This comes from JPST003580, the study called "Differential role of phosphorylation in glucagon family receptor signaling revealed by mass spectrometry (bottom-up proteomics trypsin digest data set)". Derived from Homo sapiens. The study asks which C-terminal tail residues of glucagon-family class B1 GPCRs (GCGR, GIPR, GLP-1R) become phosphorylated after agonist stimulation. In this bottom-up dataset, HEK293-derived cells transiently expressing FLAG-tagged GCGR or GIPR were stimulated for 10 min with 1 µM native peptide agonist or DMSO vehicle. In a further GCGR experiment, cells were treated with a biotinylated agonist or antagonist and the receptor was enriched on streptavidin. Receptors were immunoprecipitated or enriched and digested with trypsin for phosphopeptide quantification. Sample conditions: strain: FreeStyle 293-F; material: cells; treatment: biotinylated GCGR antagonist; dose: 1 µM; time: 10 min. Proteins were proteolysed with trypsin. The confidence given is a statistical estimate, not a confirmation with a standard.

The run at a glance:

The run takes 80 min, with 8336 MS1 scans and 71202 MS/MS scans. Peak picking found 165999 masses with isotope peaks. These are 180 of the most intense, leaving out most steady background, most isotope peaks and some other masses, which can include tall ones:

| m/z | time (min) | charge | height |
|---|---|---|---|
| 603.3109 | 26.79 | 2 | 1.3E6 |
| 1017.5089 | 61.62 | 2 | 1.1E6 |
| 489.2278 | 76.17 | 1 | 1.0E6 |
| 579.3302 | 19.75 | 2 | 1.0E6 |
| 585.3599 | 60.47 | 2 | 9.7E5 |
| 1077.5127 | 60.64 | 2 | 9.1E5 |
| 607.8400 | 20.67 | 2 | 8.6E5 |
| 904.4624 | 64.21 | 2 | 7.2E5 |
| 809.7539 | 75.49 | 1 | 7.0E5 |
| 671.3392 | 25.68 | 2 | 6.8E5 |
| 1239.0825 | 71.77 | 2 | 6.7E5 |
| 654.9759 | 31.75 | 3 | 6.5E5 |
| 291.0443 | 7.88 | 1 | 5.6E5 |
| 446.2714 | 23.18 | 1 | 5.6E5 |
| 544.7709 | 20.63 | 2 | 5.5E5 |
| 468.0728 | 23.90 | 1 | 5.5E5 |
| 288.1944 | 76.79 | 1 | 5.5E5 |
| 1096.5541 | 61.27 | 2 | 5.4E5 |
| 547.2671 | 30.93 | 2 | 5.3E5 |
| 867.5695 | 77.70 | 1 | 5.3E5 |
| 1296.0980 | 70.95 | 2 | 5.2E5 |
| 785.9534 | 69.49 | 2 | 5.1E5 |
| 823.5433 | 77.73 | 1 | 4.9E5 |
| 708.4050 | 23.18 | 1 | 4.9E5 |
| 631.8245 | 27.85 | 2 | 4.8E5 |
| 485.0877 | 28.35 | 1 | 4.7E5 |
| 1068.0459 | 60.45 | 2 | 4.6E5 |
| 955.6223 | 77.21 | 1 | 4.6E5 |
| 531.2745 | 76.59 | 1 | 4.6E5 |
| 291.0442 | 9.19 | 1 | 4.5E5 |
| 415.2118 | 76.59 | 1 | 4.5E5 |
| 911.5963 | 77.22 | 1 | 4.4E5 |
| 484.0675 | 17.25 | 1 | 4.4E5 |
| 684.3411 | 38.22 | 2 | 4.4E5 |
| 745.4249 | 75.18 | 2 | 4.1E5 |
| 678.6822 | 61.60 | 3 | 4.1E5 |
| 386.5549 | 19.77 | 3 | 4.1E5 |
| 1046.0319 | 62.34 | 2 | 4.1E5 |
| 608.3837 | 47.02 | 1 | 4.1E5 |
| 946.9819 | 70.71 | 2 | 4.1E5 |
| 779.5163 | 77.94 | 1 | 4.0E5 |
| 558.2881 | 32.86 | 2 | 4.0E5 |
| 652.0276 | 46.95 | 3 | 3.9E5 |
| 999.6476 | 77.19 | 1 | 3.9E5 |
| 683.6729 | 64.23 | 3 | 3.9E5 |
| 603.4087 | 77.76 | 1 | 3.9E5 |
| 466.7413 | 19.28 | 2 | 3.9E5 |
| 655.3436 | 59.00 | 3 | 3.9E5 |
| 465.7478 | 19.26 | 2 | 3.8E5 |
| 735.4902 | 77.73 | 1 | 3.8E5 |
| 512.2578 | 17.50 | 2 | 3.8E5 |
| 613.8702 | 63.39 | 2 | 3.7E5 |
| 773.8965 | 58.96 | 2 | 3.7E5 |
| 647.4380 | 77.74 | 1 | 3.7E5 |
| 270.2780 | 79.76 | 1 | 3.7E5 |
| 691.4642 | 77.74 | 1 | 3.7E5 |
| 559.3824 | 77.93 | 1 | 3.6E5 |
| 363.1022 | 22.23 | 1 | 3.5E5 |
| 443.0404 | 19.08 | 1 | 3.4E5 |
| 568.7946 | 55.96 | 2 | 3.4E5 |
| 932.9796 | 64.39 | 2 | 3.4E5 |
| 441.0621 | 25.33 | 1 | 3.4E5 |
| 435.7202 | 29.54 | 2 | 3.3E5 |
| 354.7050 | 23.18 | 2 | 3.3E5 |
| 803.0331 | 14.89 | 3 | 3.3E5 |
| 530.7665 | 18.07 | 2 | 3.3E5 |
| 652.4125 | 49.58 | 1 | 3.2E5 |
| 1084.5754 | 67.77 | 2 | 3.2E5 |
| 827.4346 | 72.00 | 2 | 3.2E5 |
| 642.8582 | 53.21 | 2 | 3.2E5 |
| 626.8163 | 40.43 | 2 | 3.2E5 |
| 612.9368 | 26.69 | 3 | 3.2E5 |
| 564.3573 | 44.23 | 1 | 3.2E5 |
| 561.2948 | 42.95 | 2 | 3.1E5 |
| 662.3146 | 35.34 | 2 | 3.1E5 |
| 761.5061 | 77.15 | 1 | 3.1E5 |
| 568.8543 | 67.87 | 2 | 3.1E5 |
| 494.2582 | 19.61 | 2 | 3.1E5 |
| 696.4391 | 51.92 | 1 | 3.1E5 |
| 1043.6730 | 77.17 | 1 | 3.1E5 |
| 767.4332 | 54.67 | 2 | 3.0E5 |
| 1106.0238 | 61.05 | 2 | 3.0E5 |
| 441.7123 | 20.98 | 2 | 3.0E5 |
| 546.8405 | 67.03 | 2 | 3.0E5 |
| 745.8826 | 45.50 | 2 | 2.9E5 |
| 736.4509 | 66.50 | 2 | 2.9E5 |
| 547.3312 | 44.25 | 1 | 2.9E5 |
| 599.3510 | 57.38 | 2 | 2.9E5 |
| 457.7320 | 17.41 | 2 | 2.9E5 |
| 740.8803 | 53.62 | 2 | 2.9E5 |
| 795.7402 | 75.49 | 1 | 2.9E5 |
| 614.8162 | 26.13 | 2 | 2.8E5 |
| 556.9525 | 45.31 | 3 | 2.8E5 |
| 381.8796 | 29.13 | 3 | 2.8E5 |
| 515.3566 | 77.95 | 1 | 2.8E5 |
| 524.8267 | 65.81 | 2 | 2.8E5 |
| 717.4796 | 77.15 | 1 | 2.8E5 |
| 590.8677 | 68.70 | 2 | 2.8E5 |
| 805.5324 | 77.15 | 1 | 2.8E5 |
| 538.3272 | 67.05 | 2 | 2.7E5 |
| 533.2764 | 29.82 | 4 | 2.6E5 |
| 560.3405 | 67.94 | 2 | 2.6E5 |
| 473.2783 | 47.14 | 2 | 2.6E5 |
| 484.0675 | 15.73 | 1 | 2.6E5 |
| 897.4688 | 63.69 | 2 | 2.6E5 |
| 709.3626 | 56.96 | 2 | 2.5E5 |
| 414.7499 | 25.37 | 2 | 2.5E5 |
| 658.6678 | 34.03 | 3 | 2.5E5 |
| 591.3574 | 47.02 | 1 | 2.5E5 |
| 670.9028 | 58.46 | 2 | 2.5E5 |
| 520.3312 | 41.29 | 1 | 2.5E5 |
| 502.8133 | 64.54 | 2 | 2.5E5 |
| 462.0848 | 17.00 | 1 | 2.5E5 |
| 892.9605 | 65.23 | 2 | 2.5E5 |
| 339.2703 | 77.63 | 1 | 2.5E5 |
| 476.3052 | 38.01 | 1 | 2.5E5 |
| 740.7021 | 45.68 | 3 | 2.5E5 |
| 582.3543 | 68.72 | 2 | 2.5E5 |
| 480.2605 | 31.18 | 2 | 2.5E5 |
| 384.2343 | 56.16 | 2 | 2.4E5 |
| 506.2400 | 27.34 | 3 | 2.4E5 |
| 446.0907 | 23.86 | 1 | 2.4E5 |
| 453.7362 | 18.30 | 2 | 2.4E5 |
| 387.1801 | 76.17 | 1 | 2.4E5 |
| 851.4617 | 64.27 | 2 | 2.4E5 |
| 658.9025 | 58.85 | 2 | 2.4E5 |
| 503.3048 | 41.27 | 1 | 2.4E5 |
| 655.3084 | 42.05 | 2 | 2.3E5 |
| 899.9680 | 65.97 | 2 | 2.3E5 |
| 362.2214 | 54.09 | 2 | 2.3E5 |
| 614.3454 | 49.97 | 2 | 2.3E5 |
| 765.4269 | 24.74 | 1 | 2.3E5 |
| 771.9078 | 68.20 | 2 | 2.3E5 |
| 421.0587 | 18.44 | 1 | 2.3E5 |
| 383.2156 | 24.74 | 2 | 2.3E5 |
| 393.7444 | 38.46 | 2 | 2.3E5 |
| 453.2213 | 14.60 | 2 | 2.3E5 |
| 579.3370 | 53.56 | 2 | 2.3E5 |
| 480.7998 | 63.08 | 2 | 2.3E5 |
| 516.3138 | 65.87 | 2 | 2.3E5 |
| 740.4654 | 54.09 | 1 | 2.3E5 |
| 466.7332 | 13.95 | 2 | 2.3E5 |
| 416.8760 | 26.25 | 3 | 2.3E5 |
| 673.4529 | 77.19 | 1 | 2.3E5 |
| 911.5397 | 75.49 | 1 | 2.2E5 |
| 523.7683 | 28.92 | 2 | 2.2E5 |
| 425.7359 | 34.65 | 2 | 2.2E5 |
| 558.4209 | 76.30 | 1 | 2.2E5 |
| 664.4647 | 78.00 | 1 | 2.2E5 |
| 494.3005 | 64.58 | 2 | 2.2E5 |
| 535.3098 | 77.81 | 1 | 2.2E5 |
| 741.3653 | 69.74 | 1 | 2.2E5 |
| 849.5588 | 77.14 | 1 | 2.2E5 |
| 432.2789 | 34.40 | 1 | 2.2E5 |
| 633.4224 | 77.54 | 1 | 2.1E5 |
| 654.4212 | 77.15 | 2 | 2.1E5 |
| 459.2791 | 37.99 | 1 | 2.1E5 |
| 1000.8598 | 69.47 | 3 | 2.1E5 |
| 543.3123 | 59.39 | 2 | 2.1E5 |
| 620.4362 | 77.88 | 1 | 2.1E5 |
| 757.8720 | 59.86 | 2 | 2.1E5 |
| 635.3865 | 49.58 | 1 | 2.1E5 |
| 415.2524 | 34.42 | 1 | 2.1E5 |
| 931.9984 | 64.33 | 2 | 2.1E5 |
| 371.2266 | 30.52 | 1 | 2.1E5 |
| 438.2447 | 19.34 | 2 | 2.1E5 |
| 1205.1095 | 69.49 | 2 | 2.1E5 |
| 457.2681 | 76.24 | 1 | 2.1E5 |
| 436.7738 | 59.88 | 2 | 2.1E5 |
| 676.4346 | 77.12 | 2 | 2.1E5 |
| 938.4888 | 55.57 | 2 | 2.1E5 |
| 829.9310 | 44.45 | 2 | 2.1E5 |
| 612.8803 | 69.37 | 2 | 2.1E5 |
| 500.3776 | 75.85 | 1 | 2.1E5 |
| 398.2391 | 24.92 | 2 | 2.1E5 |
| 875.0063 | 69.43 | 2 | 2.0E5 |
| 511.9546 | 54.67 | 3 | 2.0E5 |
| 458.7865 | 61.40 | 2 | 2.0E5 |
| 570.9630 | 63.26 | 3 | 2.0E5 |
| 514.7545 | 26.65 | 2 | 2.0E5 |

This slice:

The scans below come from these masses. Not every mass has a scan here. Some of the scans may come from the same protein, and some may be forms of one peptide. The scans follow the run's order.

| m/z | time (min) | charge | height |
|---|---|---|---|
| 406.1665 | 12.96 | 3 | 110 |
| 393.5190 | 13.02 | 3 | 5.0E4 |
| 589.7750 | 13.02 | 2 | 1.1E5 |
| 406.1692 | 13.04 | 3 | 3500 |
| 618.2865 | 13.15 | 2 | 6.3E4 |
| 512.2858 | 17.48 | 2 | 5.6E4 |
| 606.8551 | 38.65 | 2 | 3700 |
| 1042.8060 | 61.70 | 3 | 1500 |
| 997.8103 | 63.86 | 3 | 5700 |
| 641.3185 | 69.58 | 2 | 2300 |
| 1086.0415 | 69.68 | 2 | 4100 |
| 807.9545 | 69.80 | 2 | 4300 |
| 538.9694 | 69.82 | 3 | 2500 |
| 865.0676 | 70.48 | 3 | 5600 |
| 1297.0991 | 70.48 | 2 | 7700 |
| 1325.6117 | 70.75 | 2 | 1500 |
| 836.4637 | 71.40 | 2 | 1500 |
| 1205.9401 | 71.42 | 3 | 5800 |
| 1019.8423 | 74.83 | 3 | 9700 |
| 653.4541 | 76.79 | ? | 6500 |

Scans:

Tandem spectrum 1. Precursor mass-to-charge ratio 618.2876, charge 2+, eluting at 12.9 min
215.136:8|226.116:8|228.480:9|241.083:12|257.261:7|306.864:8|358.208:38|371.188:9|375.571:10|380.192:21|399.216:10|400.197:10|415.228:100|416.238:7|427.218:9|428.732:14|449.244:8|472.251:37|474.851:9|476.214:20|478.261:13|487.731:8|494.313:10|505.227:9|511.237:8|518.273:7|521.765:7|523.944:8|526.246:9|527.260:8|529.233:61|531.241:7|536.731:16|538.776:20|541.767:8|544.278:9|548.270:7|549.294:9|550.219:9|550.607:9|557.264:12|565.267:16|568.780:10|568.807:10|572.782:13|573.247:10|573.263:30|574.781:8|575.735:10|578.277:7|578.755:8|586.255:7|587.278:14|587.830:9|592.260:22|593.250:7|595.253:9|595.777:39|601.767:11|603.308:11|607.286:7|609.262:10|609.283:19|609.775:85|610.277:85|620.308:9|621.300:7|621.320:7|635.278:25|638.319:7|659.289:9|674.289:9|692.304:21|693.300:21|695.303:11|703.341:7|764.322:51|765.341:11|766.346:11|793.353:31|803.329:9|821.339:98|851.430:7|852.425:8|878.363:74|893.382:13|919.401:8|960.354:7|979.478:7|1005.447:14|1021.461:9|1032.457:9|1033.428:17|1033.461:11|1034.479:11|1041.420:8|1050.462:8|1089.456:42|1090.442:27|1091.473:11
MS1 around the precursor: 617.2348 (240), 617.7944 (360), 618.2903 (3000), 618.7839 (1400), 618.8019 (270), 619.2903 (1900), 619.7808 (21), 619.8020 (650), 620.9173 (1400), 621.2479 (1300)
Best hit: GRE[Carbamidomethyl]EYEGPNK - 30%; alternatively [Carbamidomethyl]-GREEYEGPNK - 25%; alternatively GREE[Carbamidomethyl]YEGPNK - 20%
Positional isomers that this scan does not fully resolve.
Peak identities, taking the likeliest candidate:
- y3 +PNK, 358.208
- y4 +G, 415.228
- y5 +E, 544.278
- b3 +GRE[Carbamidomethyl], 400.197
- b4 +E, 529.233
- b5 +Y, 692.304
- b6 +E, 821.339
- b7 +G, 878.363
- b9 +PN, 1089.456
- b5-H2O, 674.289
- b6-H2O, 803.329
- b9-NH3 2+, 536.731
- a6, 793.353
- parent-H2O 2+, 609.283
- parent-NH3 2+, 609.775
- int. RE[Carbamidomethyl]EY, 635.278
- parent-NH3 2+ iso1, 610.277

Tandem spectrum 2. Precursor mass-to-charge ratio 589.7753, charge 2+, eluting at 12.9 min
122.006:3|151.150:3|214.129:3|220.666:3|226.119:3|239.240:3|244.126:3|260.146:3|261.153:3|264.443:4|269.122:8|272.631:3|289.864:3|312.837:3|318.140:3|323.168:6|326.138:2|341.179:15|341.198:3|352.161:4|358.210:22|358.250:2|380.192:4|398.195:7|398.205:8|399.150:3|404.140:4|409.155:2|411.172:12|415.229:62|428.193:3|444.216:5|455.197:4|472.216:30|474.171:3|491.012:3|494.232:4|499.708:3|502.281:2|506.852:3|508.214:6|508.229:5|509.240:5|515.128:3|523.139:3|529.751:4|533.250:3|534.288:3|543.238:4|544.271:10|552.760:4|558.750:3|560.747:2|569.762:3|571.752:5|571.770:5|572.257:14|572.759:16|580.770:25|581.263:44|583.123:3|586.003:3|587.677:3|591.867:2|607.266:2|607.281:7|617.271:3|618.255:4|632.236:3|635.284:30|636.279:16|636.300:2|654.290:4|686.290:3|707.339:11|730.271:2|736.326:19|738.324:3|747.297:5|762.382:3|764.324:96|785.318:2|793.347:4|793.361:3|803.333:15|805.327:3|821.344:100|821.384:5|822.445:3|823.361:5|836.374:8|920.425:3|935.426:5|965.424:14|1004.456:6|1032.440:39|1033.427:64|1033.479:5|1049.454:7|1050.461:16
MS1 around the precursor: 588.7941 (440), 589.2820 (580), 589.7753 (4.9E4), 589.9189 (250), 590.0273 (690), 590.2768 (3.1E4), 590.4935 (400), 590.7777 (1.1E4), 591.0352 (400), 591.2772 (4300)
Best hit: GREEYEGPNK - 99%
Peak identities:
- y2 +NK, 261.153
- y3 +P, 358.210
- y4 +G, 415.229
- y5 +E, 544.271
- y6 +Y, 707.339
- y7 +E, 836.374
- y8 +E, 965.424
- b2 +GR, 214.129
- b4 +EE, 472.216
- b5 +Y, 635.284
- b5 2+, 318.140
- b6 +E, 764.324
- b7 +G, 821.344
- b7 2+, 411.172
- b9 +PN, 1032.440
- y2-NH3, 244.126
- y3-NH3, 341.179
- y4-NH3, 398.205
- y9-NH3 2+, 552.760
- b4-NH3, 455.197
- b5-H2O, 617.271
- b5-NH3, 618.255
- b6-NH3, 747.297
- b7-H2O, 803.333
- b9-NH3 2+, 508.214
- a5, 607.281
- a6, 736.326
- a7, 793.347
- parent-H2O 2+, 580.770
- parent-NH3 2+, 581.263

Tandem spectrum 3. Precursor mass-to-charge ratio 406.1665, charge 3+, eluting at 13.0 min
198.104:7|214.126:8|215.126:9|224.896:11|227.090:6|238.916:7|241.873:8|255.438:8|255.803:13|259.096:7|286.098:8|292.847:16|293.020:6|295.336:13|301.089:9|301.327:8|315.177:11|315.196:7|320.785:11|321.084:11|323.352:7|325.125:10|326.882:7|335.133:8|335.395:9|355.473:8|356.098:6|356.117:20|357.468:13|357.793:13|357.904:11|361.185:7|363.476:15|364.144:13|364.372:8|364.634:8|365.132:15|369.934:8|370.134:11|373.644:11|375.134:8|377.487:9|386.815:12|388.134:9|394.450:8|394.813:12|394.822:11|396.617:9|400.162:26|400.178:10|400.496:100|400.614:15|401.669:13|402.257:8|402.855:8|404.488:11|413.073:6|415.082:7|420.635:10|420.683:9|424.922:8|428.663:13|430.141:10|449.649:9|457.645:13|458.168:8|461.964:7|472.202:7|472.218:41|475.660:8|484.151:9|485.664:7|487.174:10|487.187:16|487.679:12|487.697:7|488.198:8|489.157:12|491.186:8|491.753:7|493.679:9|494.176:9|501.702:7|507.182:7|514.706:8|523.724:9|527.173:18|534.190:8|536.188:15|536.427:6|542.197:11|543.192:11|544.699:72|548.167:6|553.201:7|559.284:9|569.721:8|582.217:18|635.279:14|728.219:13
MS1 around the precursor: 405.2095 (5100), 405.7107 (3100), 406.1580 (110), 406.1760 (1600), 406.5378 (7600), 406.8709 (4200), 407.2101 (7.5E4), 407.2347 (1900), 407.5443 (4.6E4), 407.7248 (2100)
Best hit: no reliable match

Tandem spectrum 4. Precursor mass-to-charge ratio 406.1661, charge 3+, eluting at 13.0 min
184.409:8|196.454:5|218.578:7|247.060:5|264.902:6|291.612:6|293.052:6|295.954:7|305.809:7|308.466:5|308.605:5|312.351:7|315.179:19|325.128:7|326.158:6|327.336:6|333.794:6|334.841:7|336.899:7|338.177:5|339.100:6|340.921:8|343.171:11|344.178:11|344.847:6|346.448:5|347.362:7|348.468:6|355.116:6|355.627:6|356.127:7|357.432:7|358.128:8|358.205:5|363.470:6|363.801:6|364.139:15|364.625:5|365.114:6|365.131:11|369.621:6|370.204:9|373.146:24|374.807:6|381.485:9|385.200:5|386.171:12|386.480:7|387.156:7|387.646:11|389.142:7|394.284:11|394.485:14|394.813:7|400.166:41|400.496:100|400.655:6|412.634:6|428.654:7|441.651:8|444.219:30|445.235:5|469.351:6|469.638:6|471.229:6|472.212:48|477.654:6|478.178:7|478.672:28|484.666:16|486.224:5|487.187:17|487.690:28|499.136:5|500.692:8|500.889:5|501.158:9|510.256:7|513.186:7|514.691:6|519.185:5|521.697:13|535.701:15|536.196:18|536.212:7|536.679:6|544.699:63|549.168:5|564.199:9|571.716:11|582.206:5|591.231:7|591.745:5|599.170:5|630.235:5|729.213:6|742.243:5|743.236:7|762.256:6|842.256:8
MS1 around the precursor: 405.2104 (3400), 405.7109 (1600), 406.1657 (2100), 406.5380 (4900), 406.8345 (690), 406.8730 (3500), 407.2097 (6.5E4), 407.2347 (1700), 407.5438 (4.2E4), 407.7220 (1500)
Best hit: GREEYEGPNK + a calcium ion in place of two protons (+37.947 Da) (site open) - 85%
Peak identities:
- y3 +PNK, 358.205
- y5 2+ +E[Cation:Ca]G, 291.612
- y6 2+ +Y, 373.146
- b3 +GRE, 343.171
- b4 +E, 472.212
- b8 2+, 478.672
- b9 2+ +N, 535.701
- y5-H2O, 564.199
- y6-H2O 2+, 364.139
- y6-NH3 2+, 364.625
- y7-H2O 2+, 428.654
- y9-NH3 2+, 571.716
- b7-NH3, 842.256
- a3, 315.179
- a4, 444.219
- parent-H2O 3+, 400.166
- parent-NH3 3+, 400.496

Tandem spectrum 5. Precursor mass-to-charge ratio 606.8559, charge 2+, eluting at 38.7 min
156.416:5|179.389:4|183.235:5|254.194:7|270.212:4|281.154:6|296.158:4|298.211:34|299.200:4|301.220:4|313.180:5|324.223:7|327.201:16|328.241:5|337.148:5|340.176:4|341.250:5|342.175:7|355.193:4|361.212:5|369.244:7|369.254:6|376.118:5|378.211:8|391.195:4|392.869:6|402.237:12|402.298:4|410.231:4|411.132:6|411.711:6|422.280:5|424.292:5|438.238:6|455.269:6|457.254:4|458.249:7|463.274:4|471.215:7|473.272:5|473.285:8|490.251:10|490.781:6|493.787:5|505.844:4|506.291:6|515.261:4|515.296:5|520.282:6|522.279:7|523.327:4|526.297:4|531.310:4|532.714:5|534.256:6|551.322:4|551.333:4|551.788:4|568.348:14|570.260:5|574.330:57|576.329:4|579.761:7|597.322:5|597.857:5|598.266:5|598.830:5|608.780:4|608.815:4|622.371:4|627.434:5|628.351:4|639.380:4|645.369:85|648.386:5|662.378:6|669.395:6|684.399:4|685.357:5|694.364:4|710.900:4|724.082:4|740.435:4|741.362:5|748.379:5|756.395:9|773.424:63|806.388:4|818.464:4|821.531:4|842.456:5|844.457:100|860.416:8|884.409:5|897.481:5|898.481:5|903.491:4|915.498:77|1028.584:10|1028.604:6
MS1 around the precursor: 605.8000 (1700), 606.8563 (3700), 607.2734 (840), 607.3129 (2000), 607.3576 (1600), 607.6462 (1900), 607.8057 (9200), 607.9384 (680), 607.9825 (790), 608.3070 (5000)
Best hit: ALIAAQATALNR - 99%
Peak identities:
- y4, 473.285
- y5 +T, 574.330
- y6 +A, 645.369
- y7 +Q, 773.424
- y8 +A, 844.457
- y9 +A, 915.498
- y9 2+, 458.249
- y10 +I, 1028.584
- b3 +ALI, 298.211
- b4 +A, 369.254
- b6 +AQ, 568.348
- b7 +A, 639.380
- b8 +T, 740.435
- y4-H2O, 455.269
- y6-NH3, 628.351
- y7-NH3, 756.395
- y7-H2O 2+, 378.211
- y9-H2O, 897.481
- y9-NH3, 898.481
- y10-NH3 2+, 506.291
- b5-H2O, 422.280
- b6-NH3, 551.322
- parent-H2O 2+, 597.857
- int. AAQA, 342.175

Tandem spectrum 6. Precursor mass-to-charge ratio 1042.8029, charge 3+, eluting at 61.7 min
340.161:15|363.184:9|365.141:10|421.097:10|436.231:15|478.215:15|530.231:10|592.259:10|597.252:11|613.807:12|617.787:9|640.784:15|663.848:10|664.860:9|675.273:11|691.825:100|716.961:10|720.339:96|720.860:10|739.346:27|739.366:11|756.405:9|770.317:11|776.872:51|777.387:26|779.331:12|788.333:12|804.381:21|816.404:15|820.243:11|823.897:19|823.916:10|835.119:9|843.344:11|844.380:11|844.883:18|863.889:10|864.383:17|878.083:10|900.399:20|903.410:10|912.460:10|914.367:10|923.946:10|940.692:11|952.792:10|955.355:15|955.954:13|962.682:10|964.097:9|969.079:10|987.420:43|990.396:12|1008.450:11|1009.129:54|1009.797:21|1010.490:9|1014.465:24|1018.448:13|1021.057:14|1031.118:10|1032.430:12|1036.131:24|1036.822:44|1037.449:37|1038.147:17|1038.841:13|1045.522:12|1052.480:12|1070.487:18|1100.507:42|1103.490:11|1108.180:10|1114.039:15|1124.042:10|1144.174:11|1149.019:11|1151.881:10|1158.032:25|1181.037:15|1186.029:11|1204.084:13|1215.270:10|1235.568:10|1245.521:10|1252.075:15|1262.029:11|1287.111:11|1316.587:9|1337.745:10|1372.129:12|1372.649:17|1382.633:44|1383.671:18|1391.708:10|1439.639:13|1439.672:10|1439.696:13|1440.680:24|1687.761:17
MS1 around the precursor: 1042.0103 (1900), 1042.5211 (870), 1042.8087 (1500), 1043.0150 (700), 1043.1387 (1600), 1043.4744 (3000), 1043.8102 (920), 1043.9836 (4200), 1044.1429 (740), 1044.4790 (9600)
Best hit: KISENS[Phospho]YSLDDLEIGPGQLSSSTFDSEK - 30%; alternatively KISENSYS[Phospho]LDDLEIGPGQLSSSTFDSEK - 30%; alternatively KIS[Phospho]ENSYSLDDLEIGPGQLSSSTFDSEK - 25%
Positional isomers that this scan does not fully resolve.
Peak identities, taking the likeliest candidate:
- y3 +SEK, 363.184
- y4 +D, 478.215
- y8, 900.399
- y9 +S, 987.420
- y10 +L, 1100.507
- y13 +PGQ, 1382.633
- y13 2+, 691.825
- y14 +G, 1439.672
- y14 2+, 720.339
- y15 2+ +I, 776.872
- b14, 1687.761
- b14 2+, 844.380
- b19 2+, 1070.487
- y22-NH3 2+, 1186.029
- b7-H3PO4, 804.381
- b11-H3PO4 2+, 617.787
- b13-NH3 2+, 779.331
- b15-H3PO4 2+, 823.897
- b15-H2O 2+, 863.889
- b15-NH3 2+, 864.383
- b21-NH3 2+, 1149.019
- b24-NH3 2+, 1316.587
- parent-H2O 3+, 1036.822
- int. GPGQ, 340.161
- b14 2+ iso1, 844.883

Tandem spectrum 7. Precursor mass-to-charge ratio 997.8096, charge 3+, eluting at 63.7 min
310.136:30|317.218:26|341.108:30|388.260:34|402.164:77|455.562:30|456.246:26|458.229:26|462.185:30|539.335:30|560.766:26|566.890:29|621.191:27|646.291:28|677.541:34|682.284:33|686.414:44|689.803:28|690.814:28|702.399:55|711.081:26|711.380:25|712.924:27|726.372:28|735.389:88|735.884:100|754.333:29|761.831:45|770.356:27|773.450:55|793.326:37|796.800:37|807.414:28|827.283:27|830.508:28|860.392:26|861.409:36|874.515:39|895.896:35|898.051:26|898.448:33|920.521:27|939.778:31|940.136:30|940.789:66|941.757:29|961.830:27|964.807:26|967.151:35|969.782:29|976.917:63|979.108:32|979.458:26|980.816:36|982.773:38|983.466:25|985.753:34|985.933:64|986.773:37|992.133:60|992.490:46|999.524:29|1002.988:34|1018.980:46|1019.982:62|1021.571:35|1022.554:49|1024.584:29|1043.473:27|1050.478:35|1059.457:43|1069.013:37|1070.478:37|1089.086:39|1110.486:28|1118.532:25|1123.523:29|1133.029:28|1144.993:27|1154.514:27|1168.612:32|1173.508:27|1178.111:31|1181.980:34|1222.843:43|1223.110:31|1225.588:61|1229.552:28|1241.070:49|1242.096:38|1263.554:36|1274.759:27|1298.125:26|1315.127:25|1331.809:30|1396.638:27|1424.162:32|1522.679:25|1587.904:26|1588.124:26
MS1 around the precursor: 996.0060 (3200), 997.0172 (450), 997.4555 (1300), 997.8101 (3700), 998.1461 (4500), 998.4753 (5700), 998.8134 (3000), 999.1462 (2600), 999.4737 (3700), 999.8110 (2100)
Best hit: SSGGSGGGPLSHFYSGSPTSYFTSGLQAGLK - 90%
Peak identities:
- y3 +GLK, 317.218
- y4 +A, 388.260
- y7 +GLQ, 686.414
- y8 +S, 773.450
- y9 +T, 874.515
- y10 +F, 1021.571
- y14 2+, 735.389
- y16 2+ +GS, 807.414
- y23 2+, 1223.110
- b14 2+, 646.291
- b15 2+ +S, 689.803
- b17 +GS, 1522.679
- b17 2+, 761.831
- b21 2+, 985.933
- b22 2+ +F, 1059.457
- y14-H2O 2+, 726.372
- b13-H2O, 1110.486
- b21-H2O 2+, 976.917
- b22-H2O 2+, 1050.478
- b26-H2O 2+, 1229.552
- parent-NH3 3+, 992.133
- y14 2+ iso1, 735.884

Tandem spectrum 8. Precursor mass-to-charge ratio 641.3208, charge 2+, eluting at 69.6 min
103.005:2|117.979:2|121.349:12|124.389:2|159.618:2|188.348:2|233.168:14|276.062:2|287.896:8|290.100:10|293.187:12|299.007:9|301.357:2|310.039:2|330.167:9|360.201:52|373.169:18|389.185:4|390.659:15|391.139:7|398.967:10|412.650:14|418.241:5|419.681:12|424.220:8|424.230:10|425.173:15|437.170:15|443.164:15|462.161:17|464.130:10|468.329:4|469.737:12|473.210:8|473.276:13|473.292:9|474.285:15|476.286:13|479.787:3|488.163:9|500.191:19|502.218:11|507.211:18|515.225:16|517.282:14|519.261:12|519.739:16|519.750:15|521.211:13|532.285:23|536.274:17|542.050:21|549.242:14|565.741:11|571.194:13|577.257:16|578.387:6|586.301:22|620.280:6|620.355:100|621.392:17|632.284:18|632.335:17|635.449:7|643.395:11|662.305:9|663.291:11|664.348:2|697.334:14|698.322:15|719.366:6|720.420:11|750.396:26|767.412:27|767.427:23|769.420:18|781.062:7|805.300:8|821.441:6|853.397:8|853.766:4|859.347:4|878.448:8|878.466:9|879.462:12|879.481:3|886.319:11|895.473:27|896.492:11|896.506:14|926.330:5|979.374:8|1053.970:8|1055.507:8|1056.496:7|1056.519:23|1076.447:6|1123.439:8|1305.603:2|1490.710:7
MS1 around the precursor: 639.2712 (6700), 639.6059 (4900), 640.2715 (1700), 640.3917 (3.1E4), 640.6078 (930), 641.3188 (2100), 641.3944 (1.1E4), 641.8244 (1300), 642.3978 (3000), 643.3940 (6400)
Best hit: [Acetyl]-AIC[Carbamidomethyl]QFFLQGR - 99%
Peak identities:
- y3 +QGR, 360.201
- y4 +L, 473.276
- y5 +F, 620.355
- y6 +F, 767.427
- y7 +Q, 895.473
- y8 +C[Carbamidomethyl], 1055.507
- b4, 515.225
- b5 +F, 662.305
- y6-NH3, 750.396
- y7-NH3, 878.448
- y8-NH3 2+, 519.750

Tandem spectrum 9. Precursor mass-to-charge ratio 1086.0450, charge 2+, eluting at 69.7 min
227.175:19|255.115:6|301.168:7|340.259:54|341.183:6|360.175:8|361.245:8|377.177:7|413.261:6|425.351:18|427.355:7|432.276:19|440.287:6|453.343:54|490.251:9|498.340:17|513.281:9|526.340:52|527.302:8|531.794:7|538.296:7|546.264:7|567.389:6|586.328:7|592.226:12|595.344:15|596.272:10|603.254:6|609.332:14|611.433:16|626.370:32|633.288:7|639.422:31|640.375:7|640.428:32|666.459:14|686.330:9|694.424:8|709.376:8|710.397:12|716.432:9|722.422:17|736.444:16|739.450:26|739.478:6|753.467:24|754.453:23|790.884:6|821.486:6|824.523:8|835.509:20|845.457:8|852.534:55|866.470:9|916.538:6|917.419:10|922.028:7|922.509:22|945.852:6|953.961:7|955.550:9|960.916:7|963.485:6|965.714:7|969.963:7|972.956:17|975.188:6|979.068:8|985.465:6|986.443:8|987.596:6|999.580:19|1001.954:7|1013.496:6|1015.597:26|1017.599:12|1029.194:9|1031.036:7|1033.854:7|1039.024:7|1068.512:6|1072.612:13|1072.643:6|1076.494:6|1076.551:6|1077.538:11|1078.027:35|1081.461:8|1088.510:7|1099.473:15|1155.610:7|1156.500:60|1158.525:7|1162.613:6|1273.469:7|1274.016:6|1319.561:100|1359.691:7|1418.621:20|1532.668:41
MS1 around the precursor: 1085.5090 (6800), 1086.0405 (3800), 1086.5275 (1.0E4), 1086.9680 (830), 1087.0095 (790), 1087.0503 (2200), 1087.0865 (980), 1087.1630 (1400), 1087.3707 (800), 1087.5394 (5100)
Best hit: LILLWNVYGDC[Carbamidomethyl]DNYATLK - 99%
Peak identities:
- y3 +TLK, 361.245
- y4 +A, 432.276
- y5 +Y, 595.344
- y9, 1099.473
- y10 +G, 1156.500
- y11 +Y, 1319.561
- y12 +V, 1418.621
- y13 +N, 1532.668
- y16 2+ +LLW, 972.956
- b2 +LI, 227.175
- b3 +L, 340.259
- b4 +L, 453.343
- b5 +W, 639.422
- b6 +N, 753.467
- b7 +V, 852.534
- b8 +Y, 1015.597
- b9 +G, 1072.612
- y9-H2O, 1081.461
- b6-NH3, 736.444
- b7-NH3, 835.509
- a4, 425.351
- a8, 987.596
- parent-NH3 2+, 1077.538
- int. LWNV, 513.281
- int. ILLW, 526.340

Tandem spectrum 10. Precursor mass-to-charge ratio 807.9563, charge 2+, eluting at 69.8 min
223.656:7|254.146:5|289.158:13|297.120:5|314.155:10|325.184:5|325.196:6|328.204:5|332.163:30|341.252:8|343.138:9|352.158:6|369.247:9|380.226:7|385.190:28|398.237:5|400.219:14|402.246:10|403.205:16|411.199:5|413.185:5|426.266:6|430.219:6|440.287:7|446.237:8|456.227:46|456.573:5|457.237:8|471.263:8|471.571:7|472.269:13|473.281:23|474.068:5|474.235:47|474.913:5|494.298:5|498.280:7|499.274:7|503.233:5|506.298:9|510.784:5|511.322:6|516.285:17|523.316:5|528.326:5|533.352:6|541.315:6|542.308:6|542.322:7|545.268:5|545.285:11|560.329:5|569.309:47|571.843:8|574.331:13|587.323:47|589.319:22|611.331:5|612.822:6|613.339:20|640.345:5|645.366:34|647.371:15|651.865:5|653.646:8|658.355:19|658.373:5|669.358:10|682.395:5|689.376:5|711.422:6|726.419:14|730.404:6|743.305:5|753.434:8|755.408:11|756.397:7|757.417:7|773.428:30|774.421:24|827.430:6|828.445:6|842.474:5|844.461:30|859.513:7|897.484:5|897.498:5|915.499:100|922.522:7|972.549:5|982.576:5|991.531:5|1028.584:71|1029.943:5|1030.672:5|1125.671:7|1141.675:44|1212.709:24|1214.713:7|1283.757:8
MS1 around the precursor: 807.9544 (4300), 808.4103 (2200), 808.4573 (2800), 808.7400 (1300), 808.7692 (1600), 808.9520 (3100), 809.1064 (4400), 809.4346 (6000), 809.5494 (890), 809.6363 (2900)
Relative to scan 5, the neutral mass is about 402.20 Da heavier. The peaks in common include scan 5's y4, y5, y6, y7, y8, y9 and y10.
Best hit: SMLAALIAAQATALNR - 99%
Peak identities:
- y2 +NR, 289.158
- y3 +L, 402.246
- y4 +A, 473.281
- y5 +T, 574.331
- y6 +A, 645.366
- y7 +Q, 773.428
- y8 +A, 844.461
- y9 +A, 915.499
- y10 +I, 1028.584
- y11 +L, 1141.675
- y12 +A, 1212.709
- y13 +A, 1283.757
- b3 +SML, 332.163
- b4 +A, 403.205
- b5 +A, 474.235
- b6 +L, 587.323
- b9 +IAA, 842.474
- y7-H2O, 755.408
- y7-NH3, 756.397
- y8-NH3, 827.430
- y9-H2O, 897.484
- b3-H2O, 314.155
- b4-H2O, 385.190
- b5-H2O, 456.227
- b6-H2O, 569.309
- b7-H2O, 682.395
- b8-H2O, 753.434
- int. LAAL, 369.247
- int. TALN, 400.219

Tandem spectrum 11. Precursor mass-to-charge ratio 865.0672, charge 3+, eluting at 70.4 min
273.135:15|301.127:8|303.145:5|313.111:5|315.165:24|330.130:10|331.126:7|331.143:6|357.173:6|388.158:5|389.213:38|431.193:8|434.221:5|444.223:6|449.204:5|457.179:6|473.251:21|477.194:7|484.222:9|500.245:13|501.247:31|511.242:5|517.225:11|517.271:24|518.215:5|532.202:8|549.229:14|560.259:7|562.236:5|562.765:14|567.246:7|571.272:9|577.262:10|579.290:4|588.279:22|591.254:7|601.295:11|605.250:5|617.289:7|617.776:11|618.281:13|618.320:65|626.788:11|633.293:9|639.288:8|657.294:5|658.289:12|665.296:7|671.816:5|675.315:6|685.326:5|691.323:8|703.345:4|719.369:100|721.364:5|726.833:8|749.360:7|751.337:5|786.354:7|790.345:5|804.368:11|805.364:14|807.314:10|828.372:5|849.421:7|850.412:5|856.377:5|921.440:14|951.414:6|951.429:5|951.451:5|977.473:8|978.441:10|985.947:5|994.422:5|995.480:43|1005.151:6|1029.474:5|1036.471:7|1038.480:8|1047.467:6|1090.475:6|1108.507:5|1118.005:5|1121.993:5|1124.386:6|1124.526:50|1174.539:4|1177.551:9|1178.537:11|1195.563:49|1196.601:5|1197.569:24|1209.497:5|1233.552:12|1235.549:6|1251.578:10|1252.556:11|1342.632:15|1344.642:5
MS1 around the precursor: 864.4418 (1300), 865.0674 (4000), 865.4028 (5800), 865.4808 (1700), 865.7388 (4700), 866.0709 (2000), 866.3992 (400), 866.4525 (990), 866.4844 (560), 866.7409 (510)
Best hit: SLNWSSFVDNTFAEEFTTQNQK - 99%
Peak identities:
- y3 +NQK, 389.213
- y4 +Q, 517.271
- y5 +T, 618.320
- y6 +T, 719.369
- y8 +EF, 995.480
- y9 +E, 1124.526
- y9 2+, 562.765
- y10 +A, 1195.563
- y11 +F, 1342.632
- y11 2+, 671.816
- b3 +SLN, 315.165
- b4 +W, 501.247
- b5 +S, 588.279
- b6 +S, 675.315
- b8 +FV, 921.440
- b9 +D, 1036.471
- b11 +NT, 1251.578
- y4-NH3, 500.245
- y5-NH3, 601.295
- y7-NH3, 849.421
- y8-H2O, 977.473
- y8-NH3, 978.441
- y10-H2O, 1177.551
- y10-NH3, 1178.537
- y14-NH3 2+, 828.372
- y16-NH3 2+, 951.429
- y18-NH3 2+, 1038.480
- b4-NH3, 484.222
- b6-H2O, 657.294
- b6-NH3, 658.289
- b7-H2O, 804.368
- b7-NH3, 805.364
- b11-H2O, 1233.552
- a4, 473.251
- int. NW-CO, 273.135
- int. NW, 301.127
- int. AEE, 330.130
- int. DNT, 331.126
- int. SFVD, 449.204

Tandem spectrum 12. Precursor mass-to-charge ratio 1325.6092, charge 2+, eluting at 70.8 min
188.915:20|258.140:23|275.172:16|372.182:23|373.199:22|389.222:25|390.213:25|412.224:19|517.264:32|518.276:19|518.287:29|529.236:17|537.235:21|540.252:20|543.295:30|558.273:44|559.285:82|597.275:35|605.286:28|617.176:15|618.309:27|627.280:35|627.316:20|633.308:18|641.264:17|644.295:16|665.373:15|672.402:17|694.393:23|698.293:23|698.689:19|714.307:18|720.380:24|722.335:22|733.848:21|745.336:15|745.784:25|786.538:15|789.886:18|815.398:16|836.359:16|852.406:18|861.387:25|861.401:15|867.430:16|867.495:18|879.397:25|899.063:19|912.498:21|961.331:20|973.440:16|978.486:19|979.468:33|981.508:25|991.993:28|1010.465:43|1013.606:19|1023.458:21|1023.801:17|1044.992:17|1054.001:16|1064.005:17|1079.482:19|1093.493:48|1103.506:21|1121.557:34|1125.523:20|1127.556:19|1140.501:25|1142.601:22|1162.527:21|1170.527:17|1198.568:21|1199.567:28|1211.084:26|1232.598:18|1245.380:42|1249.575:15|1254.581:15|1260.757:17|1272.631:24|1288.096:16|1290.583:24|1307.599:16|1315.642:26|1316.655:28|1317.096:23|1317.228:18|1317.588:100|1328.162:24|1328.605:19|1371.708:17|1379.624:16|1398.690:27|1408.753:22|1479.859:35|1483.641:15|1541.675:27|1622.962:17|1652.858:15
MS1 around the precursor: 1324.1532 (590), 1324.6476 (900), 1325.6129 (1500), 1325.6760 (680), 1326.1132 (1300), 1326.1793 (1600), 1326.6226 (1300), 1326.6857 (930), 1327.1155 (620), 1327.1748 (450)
Compared with scan 11, the neutral mass is about 57.02 Da heavier. Recurring here: scan 11's y3, y4 and y5. Moved by the same mass: that scan's b3 to 372.182, b4 to 558.273, b8 to 978.486, b9 to 1093.493.
Best hit: [Carbamidomethyl]-SLNWSSFVDNTFAEEFTTQNQK - 70%
Peak identities:
- y2 +QK, 275.172
- y3 +N, 389.222
- y4 +Q, 517.264
- y5 +T, 618.309
- y12 2+, 722.335
- b2 +[Carbamidomethyl]-SL, 258.140
- b3 +N, 372.182
- b4 +W, 558.273
- b7 +SSF, 879.397
- b8 +V, 978.486
- b9 +D, 1093.493
- b4-H2O, 540.252
- b5-H2O, 627.280
- b6-H2O, 714.307
- b7-H2O, 861.387
- b11-H2O, 1290.583
- parent-NH3 2+, 1317.096

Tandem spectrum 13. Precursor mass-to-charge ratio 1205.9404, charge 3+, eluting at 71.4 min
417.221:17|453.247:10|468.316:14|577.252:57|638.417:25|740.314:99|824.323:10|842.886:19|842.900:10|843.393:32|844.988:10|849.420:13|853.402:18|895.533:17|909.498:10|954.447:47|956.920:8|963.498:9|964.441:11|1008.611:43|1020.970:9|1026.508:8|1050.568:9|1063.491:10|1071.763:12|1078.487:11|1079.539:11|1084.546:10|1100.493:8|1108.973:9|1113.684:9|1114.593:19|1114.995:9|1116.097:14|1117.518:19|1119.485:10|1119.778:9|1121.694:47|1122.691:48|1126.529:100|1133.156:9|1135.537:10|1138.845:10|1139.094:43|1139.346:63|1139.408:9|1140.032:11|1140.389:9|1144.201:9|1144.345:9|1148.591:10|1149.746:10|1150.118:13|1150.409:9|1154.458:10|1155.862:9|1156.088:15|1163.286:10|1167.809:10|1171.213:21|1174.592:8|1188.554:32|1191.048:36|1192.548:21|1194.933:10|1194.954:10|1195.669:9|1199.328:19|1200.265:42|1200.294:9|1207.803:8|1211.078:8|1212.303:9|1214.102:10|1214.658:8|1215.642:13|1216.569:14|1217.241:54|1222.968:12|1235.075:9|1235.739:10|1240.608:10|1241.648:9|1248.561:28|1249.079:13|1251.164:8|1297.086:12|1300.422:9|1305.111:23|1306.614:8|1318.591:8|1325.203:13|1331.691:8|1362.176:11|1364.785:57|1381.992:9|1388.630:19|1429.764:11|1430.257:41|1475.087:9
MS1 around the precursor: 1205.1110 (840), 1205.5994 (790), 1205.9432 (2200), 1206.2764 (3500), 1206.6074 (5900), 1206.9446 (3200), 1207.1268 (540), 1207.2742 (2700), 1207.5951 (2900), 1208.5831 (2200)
Best hit: QILLGIQELLNEPNIQDPAQAEAYTIYC[Carbamidomethyl]QNR - 98%
Peak identities:
- y3 +QNR, 417.221
- y4 +C[Carbamidomethyl], 577.252
- y5 +Y, 740.314
- y6 +I, 853.402
- y7 +T, 954.447
- y8 +Y, 1117.518
- y9 +A, 1188.554
- y11 +AE, 1388.630
- y14 2+ +PAQ, 842.886
- y16 2+ +QD, 964.441
- y17 2+ +I, 1020.970
- y19 2+ +PN, 1126.529
- y20 2+ +E, 1191.048
- b4, 468.316
- b6 +GI, 638.417
- b8 +QE, 895.533
- b9 +L, 1008.611
- b10 +L, 1121.694
- b11 +N, 1235.739
- b12 +E, 1364.785
- y8-NH3, 1100.493
- parent-NH3 3+, 1200.265
- int. PNIQ, 453.247
- y14 2+ iso1, 843.393
- b10 iso1, 1122.691

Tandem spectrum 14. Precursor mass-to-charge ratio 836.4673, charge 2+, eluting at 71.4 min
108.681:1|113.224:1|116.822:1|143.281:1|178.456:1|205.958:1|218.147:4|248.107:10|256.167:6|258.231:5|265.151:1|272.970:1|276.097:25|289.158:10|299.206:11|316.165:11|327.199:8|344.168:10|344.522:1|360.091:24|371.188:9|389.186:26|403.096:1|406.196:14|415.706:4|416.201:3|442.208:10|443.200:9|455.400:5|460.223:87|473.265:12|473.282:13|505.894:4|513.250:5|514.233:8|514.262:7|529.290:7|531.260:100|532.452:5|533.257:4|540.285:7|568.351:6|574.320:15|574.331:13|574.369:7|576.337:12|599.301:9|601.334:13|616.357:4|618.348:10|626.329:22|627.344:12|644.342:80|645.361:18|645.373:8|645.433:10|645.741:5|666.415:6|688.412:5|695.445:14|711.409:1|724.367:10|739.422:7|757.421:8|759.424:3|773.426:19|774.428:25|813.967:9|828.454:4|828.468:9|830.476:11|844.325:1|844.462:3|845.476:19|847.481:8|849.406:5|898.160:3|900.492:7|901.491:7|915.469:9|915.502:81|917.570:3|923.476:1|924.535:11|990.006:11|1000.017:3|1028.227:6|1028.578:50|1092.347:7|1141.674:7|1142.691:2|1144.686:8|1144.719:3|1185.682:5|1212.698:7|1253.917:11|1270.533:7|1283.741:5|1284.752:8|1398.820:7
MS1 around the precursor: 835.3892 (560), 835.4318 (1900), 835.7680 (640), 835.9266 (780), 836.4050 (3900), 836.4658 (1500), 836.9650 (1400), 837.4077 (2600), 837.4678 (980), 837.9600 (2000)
Against scan 10, this peptide measures about 57.02 Da heavier. Recurring here: scan 10's y6, y7, y8, y9, y10, y11, y12 and y13. Shifted by that mass: that scan's b3 to 389.186, b4 to 460.223, b5 to 531.260, b6 to 644.342.
Best hit: [Carbamidomethyl]-SMLAALIAAQATALNR - 65%
Peak identities:
- y2 +NR, 289.158
- y4 +AL, 473.282
- y5 +T, 574.331
- y6 +A, 645.373
- y7 +Q, 773.426
- y8 +A, 844.462
- y9 +A, 915.502
- y10 +I, 1028.578
- y11 +L, 1141.674
- y12 +A, 1212.698
- y13 +A, 1283.741
- b2 +[Carbamidomethyl]-SM, 276.097
- b3 +L, 389.186
- b4 +A, 460.223
- b5 +A, 531.260
- b6 +L, 644.342
- b7 +I, 757.421
- b8 +A, 828.468
- b4-H2O, 442.208
- b5-H2O, 513.250
- b6-H2O, 626.329
- b7-H2O, 739.422
- a2, 248.107
- int. LAA, 256.167

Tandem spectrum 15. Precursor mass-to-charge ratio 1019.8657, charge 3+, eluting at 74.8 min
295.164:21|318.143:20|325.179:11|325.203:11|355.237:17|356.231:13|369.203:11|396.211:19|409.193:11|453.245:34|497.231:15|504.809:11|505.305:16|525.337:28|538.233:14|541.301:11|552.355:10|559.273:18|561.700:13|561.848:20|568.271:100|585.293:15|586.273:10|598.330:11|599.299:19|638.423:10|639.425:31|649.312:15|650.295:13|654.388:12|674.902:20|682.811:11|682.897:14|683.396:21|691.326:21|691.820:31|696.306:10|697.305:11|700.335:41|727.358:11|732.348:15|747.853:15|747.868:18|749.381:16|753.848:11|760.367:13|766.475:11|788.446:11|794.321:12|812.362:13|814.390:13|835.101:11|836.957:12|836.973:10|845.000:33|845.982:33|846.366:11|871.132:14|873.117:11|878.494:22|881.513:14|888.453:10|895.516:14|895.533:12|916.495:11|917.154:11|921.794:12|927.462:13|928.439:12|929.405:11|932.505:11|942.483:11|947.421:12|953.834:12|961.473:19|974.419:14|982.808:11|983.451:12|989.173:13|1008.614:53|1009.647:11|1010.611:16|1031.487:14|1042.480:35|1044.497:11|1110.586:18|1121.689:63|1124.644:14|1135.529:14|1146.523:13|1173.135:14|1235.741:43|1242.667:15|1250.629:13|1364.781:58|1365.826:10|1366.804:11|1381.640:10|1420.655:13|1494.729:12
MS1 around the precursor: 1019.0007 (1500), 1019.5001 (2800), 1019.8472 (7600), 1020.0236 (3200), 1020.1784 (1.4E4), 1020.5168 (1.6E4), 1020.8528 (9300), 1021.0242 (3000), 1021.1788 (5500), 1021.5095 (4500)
Against scan 13, the neutral mass is about 558.22 Da lighter. Recurring here: that scan's b6, b8, b9, b10, b11 and b12.
Best hit: QILLGIQELLNEPNIQDPAQAEAYTIY - 85%
Peak identities:
- y2 +IY, 295.164
- y3 +T, 396.211
- y4 +Y, 559.273
- b3 +QIL, 355.237
- b5 +LG, 525.337
- b6 +I, 638.423
- b7 +Q, 766.475
- b8 +E, 895.533
- b9 +L, 1008.614
- b10 +L, 1121.689
- b11 +N, 1235.741
- b12 +E, 1364.781
- b8-NH3, 878.494
- int. PNIQ, 453.245
- int. PAQAE, 497.231
- int. PNIQD, 568.271

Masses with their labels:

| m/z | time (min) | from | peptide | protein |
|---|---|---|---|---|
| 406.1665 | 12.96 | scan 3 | unknown | - |
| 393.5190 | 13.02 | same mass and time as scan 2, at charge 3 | GREEYEGPNK | SFPQ |
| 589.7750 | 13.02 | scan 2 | GREEYEGPNK | SFPQ |
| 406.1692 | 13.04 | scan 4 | GREEYEGPNK with a calcium ion in place of two protons (+37.947 Da) (unlocalised) | SFPQ |
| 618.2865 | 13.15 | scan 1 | GRE[Carbamidomethyl]EYEGPNK (only a guess) | SFPQ, if the peptide is right |
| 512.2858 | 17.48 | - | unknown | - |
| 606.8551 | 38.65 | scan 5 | ALIAAQATALNR | RAVER1 (or a close relative) |
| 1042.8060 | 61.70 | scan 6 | KISENS[Phospho]YSLDDLEIGPGQLSSSTFDSEK (site uncertain) | LIMA1 |
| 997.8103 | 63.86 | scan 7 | SSGGSGGGPLSHFYSGSPTSYFTSGLQAGLK | RAVER1 |
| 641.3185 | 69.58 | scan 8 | [Acetyl]-AIC[Carbamidomethyl]QFFLQGR | NUP42 |
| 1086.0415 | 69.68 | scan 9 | LILLWNVYGDC[Carbamidomethyl]DNYATLK | SNRNP40 |
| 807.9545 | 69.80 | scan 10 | SMLAALIAAQATALNR | RAVER1 (or a close relative) |
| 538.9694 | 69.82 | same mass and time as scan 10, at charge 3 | SMLAALIAAQATALNR | RAVER1 (or a close relative) |
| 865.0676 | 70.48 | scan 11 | SLNWSSFVDNTFAEEFTTQNQK | LIMA1 |
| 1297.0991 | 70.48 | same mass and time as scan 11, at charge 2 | SLNWSSFVDNTFAEEFTTQNQK | LIMA1 |
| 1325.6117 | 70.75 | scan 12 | [Carbamidomethyl]-SLNWSSFVDNTFAEEFTTQNQK (uncertain) | LIMA1, if the peptide is right |
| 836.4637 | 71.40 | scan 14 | [Carbamidomethyl]-SMLAALIAAQATALNR (uncertain) | RAVER1 (or a close relative), if the peptide is right |
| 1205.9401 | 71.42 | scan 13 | QILLGIQELLNEPNIQDPAQAEAYTIYC[Carbamidomethyl]QNR | UBE2I |
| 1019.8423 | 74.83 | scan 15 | QILLGIQELLNEPNIQDPAQAEAYTIY | UBE2I |
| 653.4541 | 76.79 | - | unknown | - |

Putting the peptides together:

- Scans 5, 7 and 10: 3 peptides of Isoform 2 of Ribonucleoprotein PTB-binding 1 (RAVER1, Q8IY67-2). These scans cover residues 305-320 and 627-657 of its 739 residues. 2 of the peptides could also come from a close relative. Scan 14 may belong here too.
- Scans 6 and 11: 2 peptides of LIM domain and actin-binding protein 1 (LIMA1, Q9UHB6). These scans cover residues 223-250 and 704-725 of its 759 residues. Scan 12 may belong here too.
- Scans 13 and 15: 2 peptides of SUMO-conjugating enzyme UBC9 (UBE2I, P63279). These scans cover residues 111-141 of its 158 residues.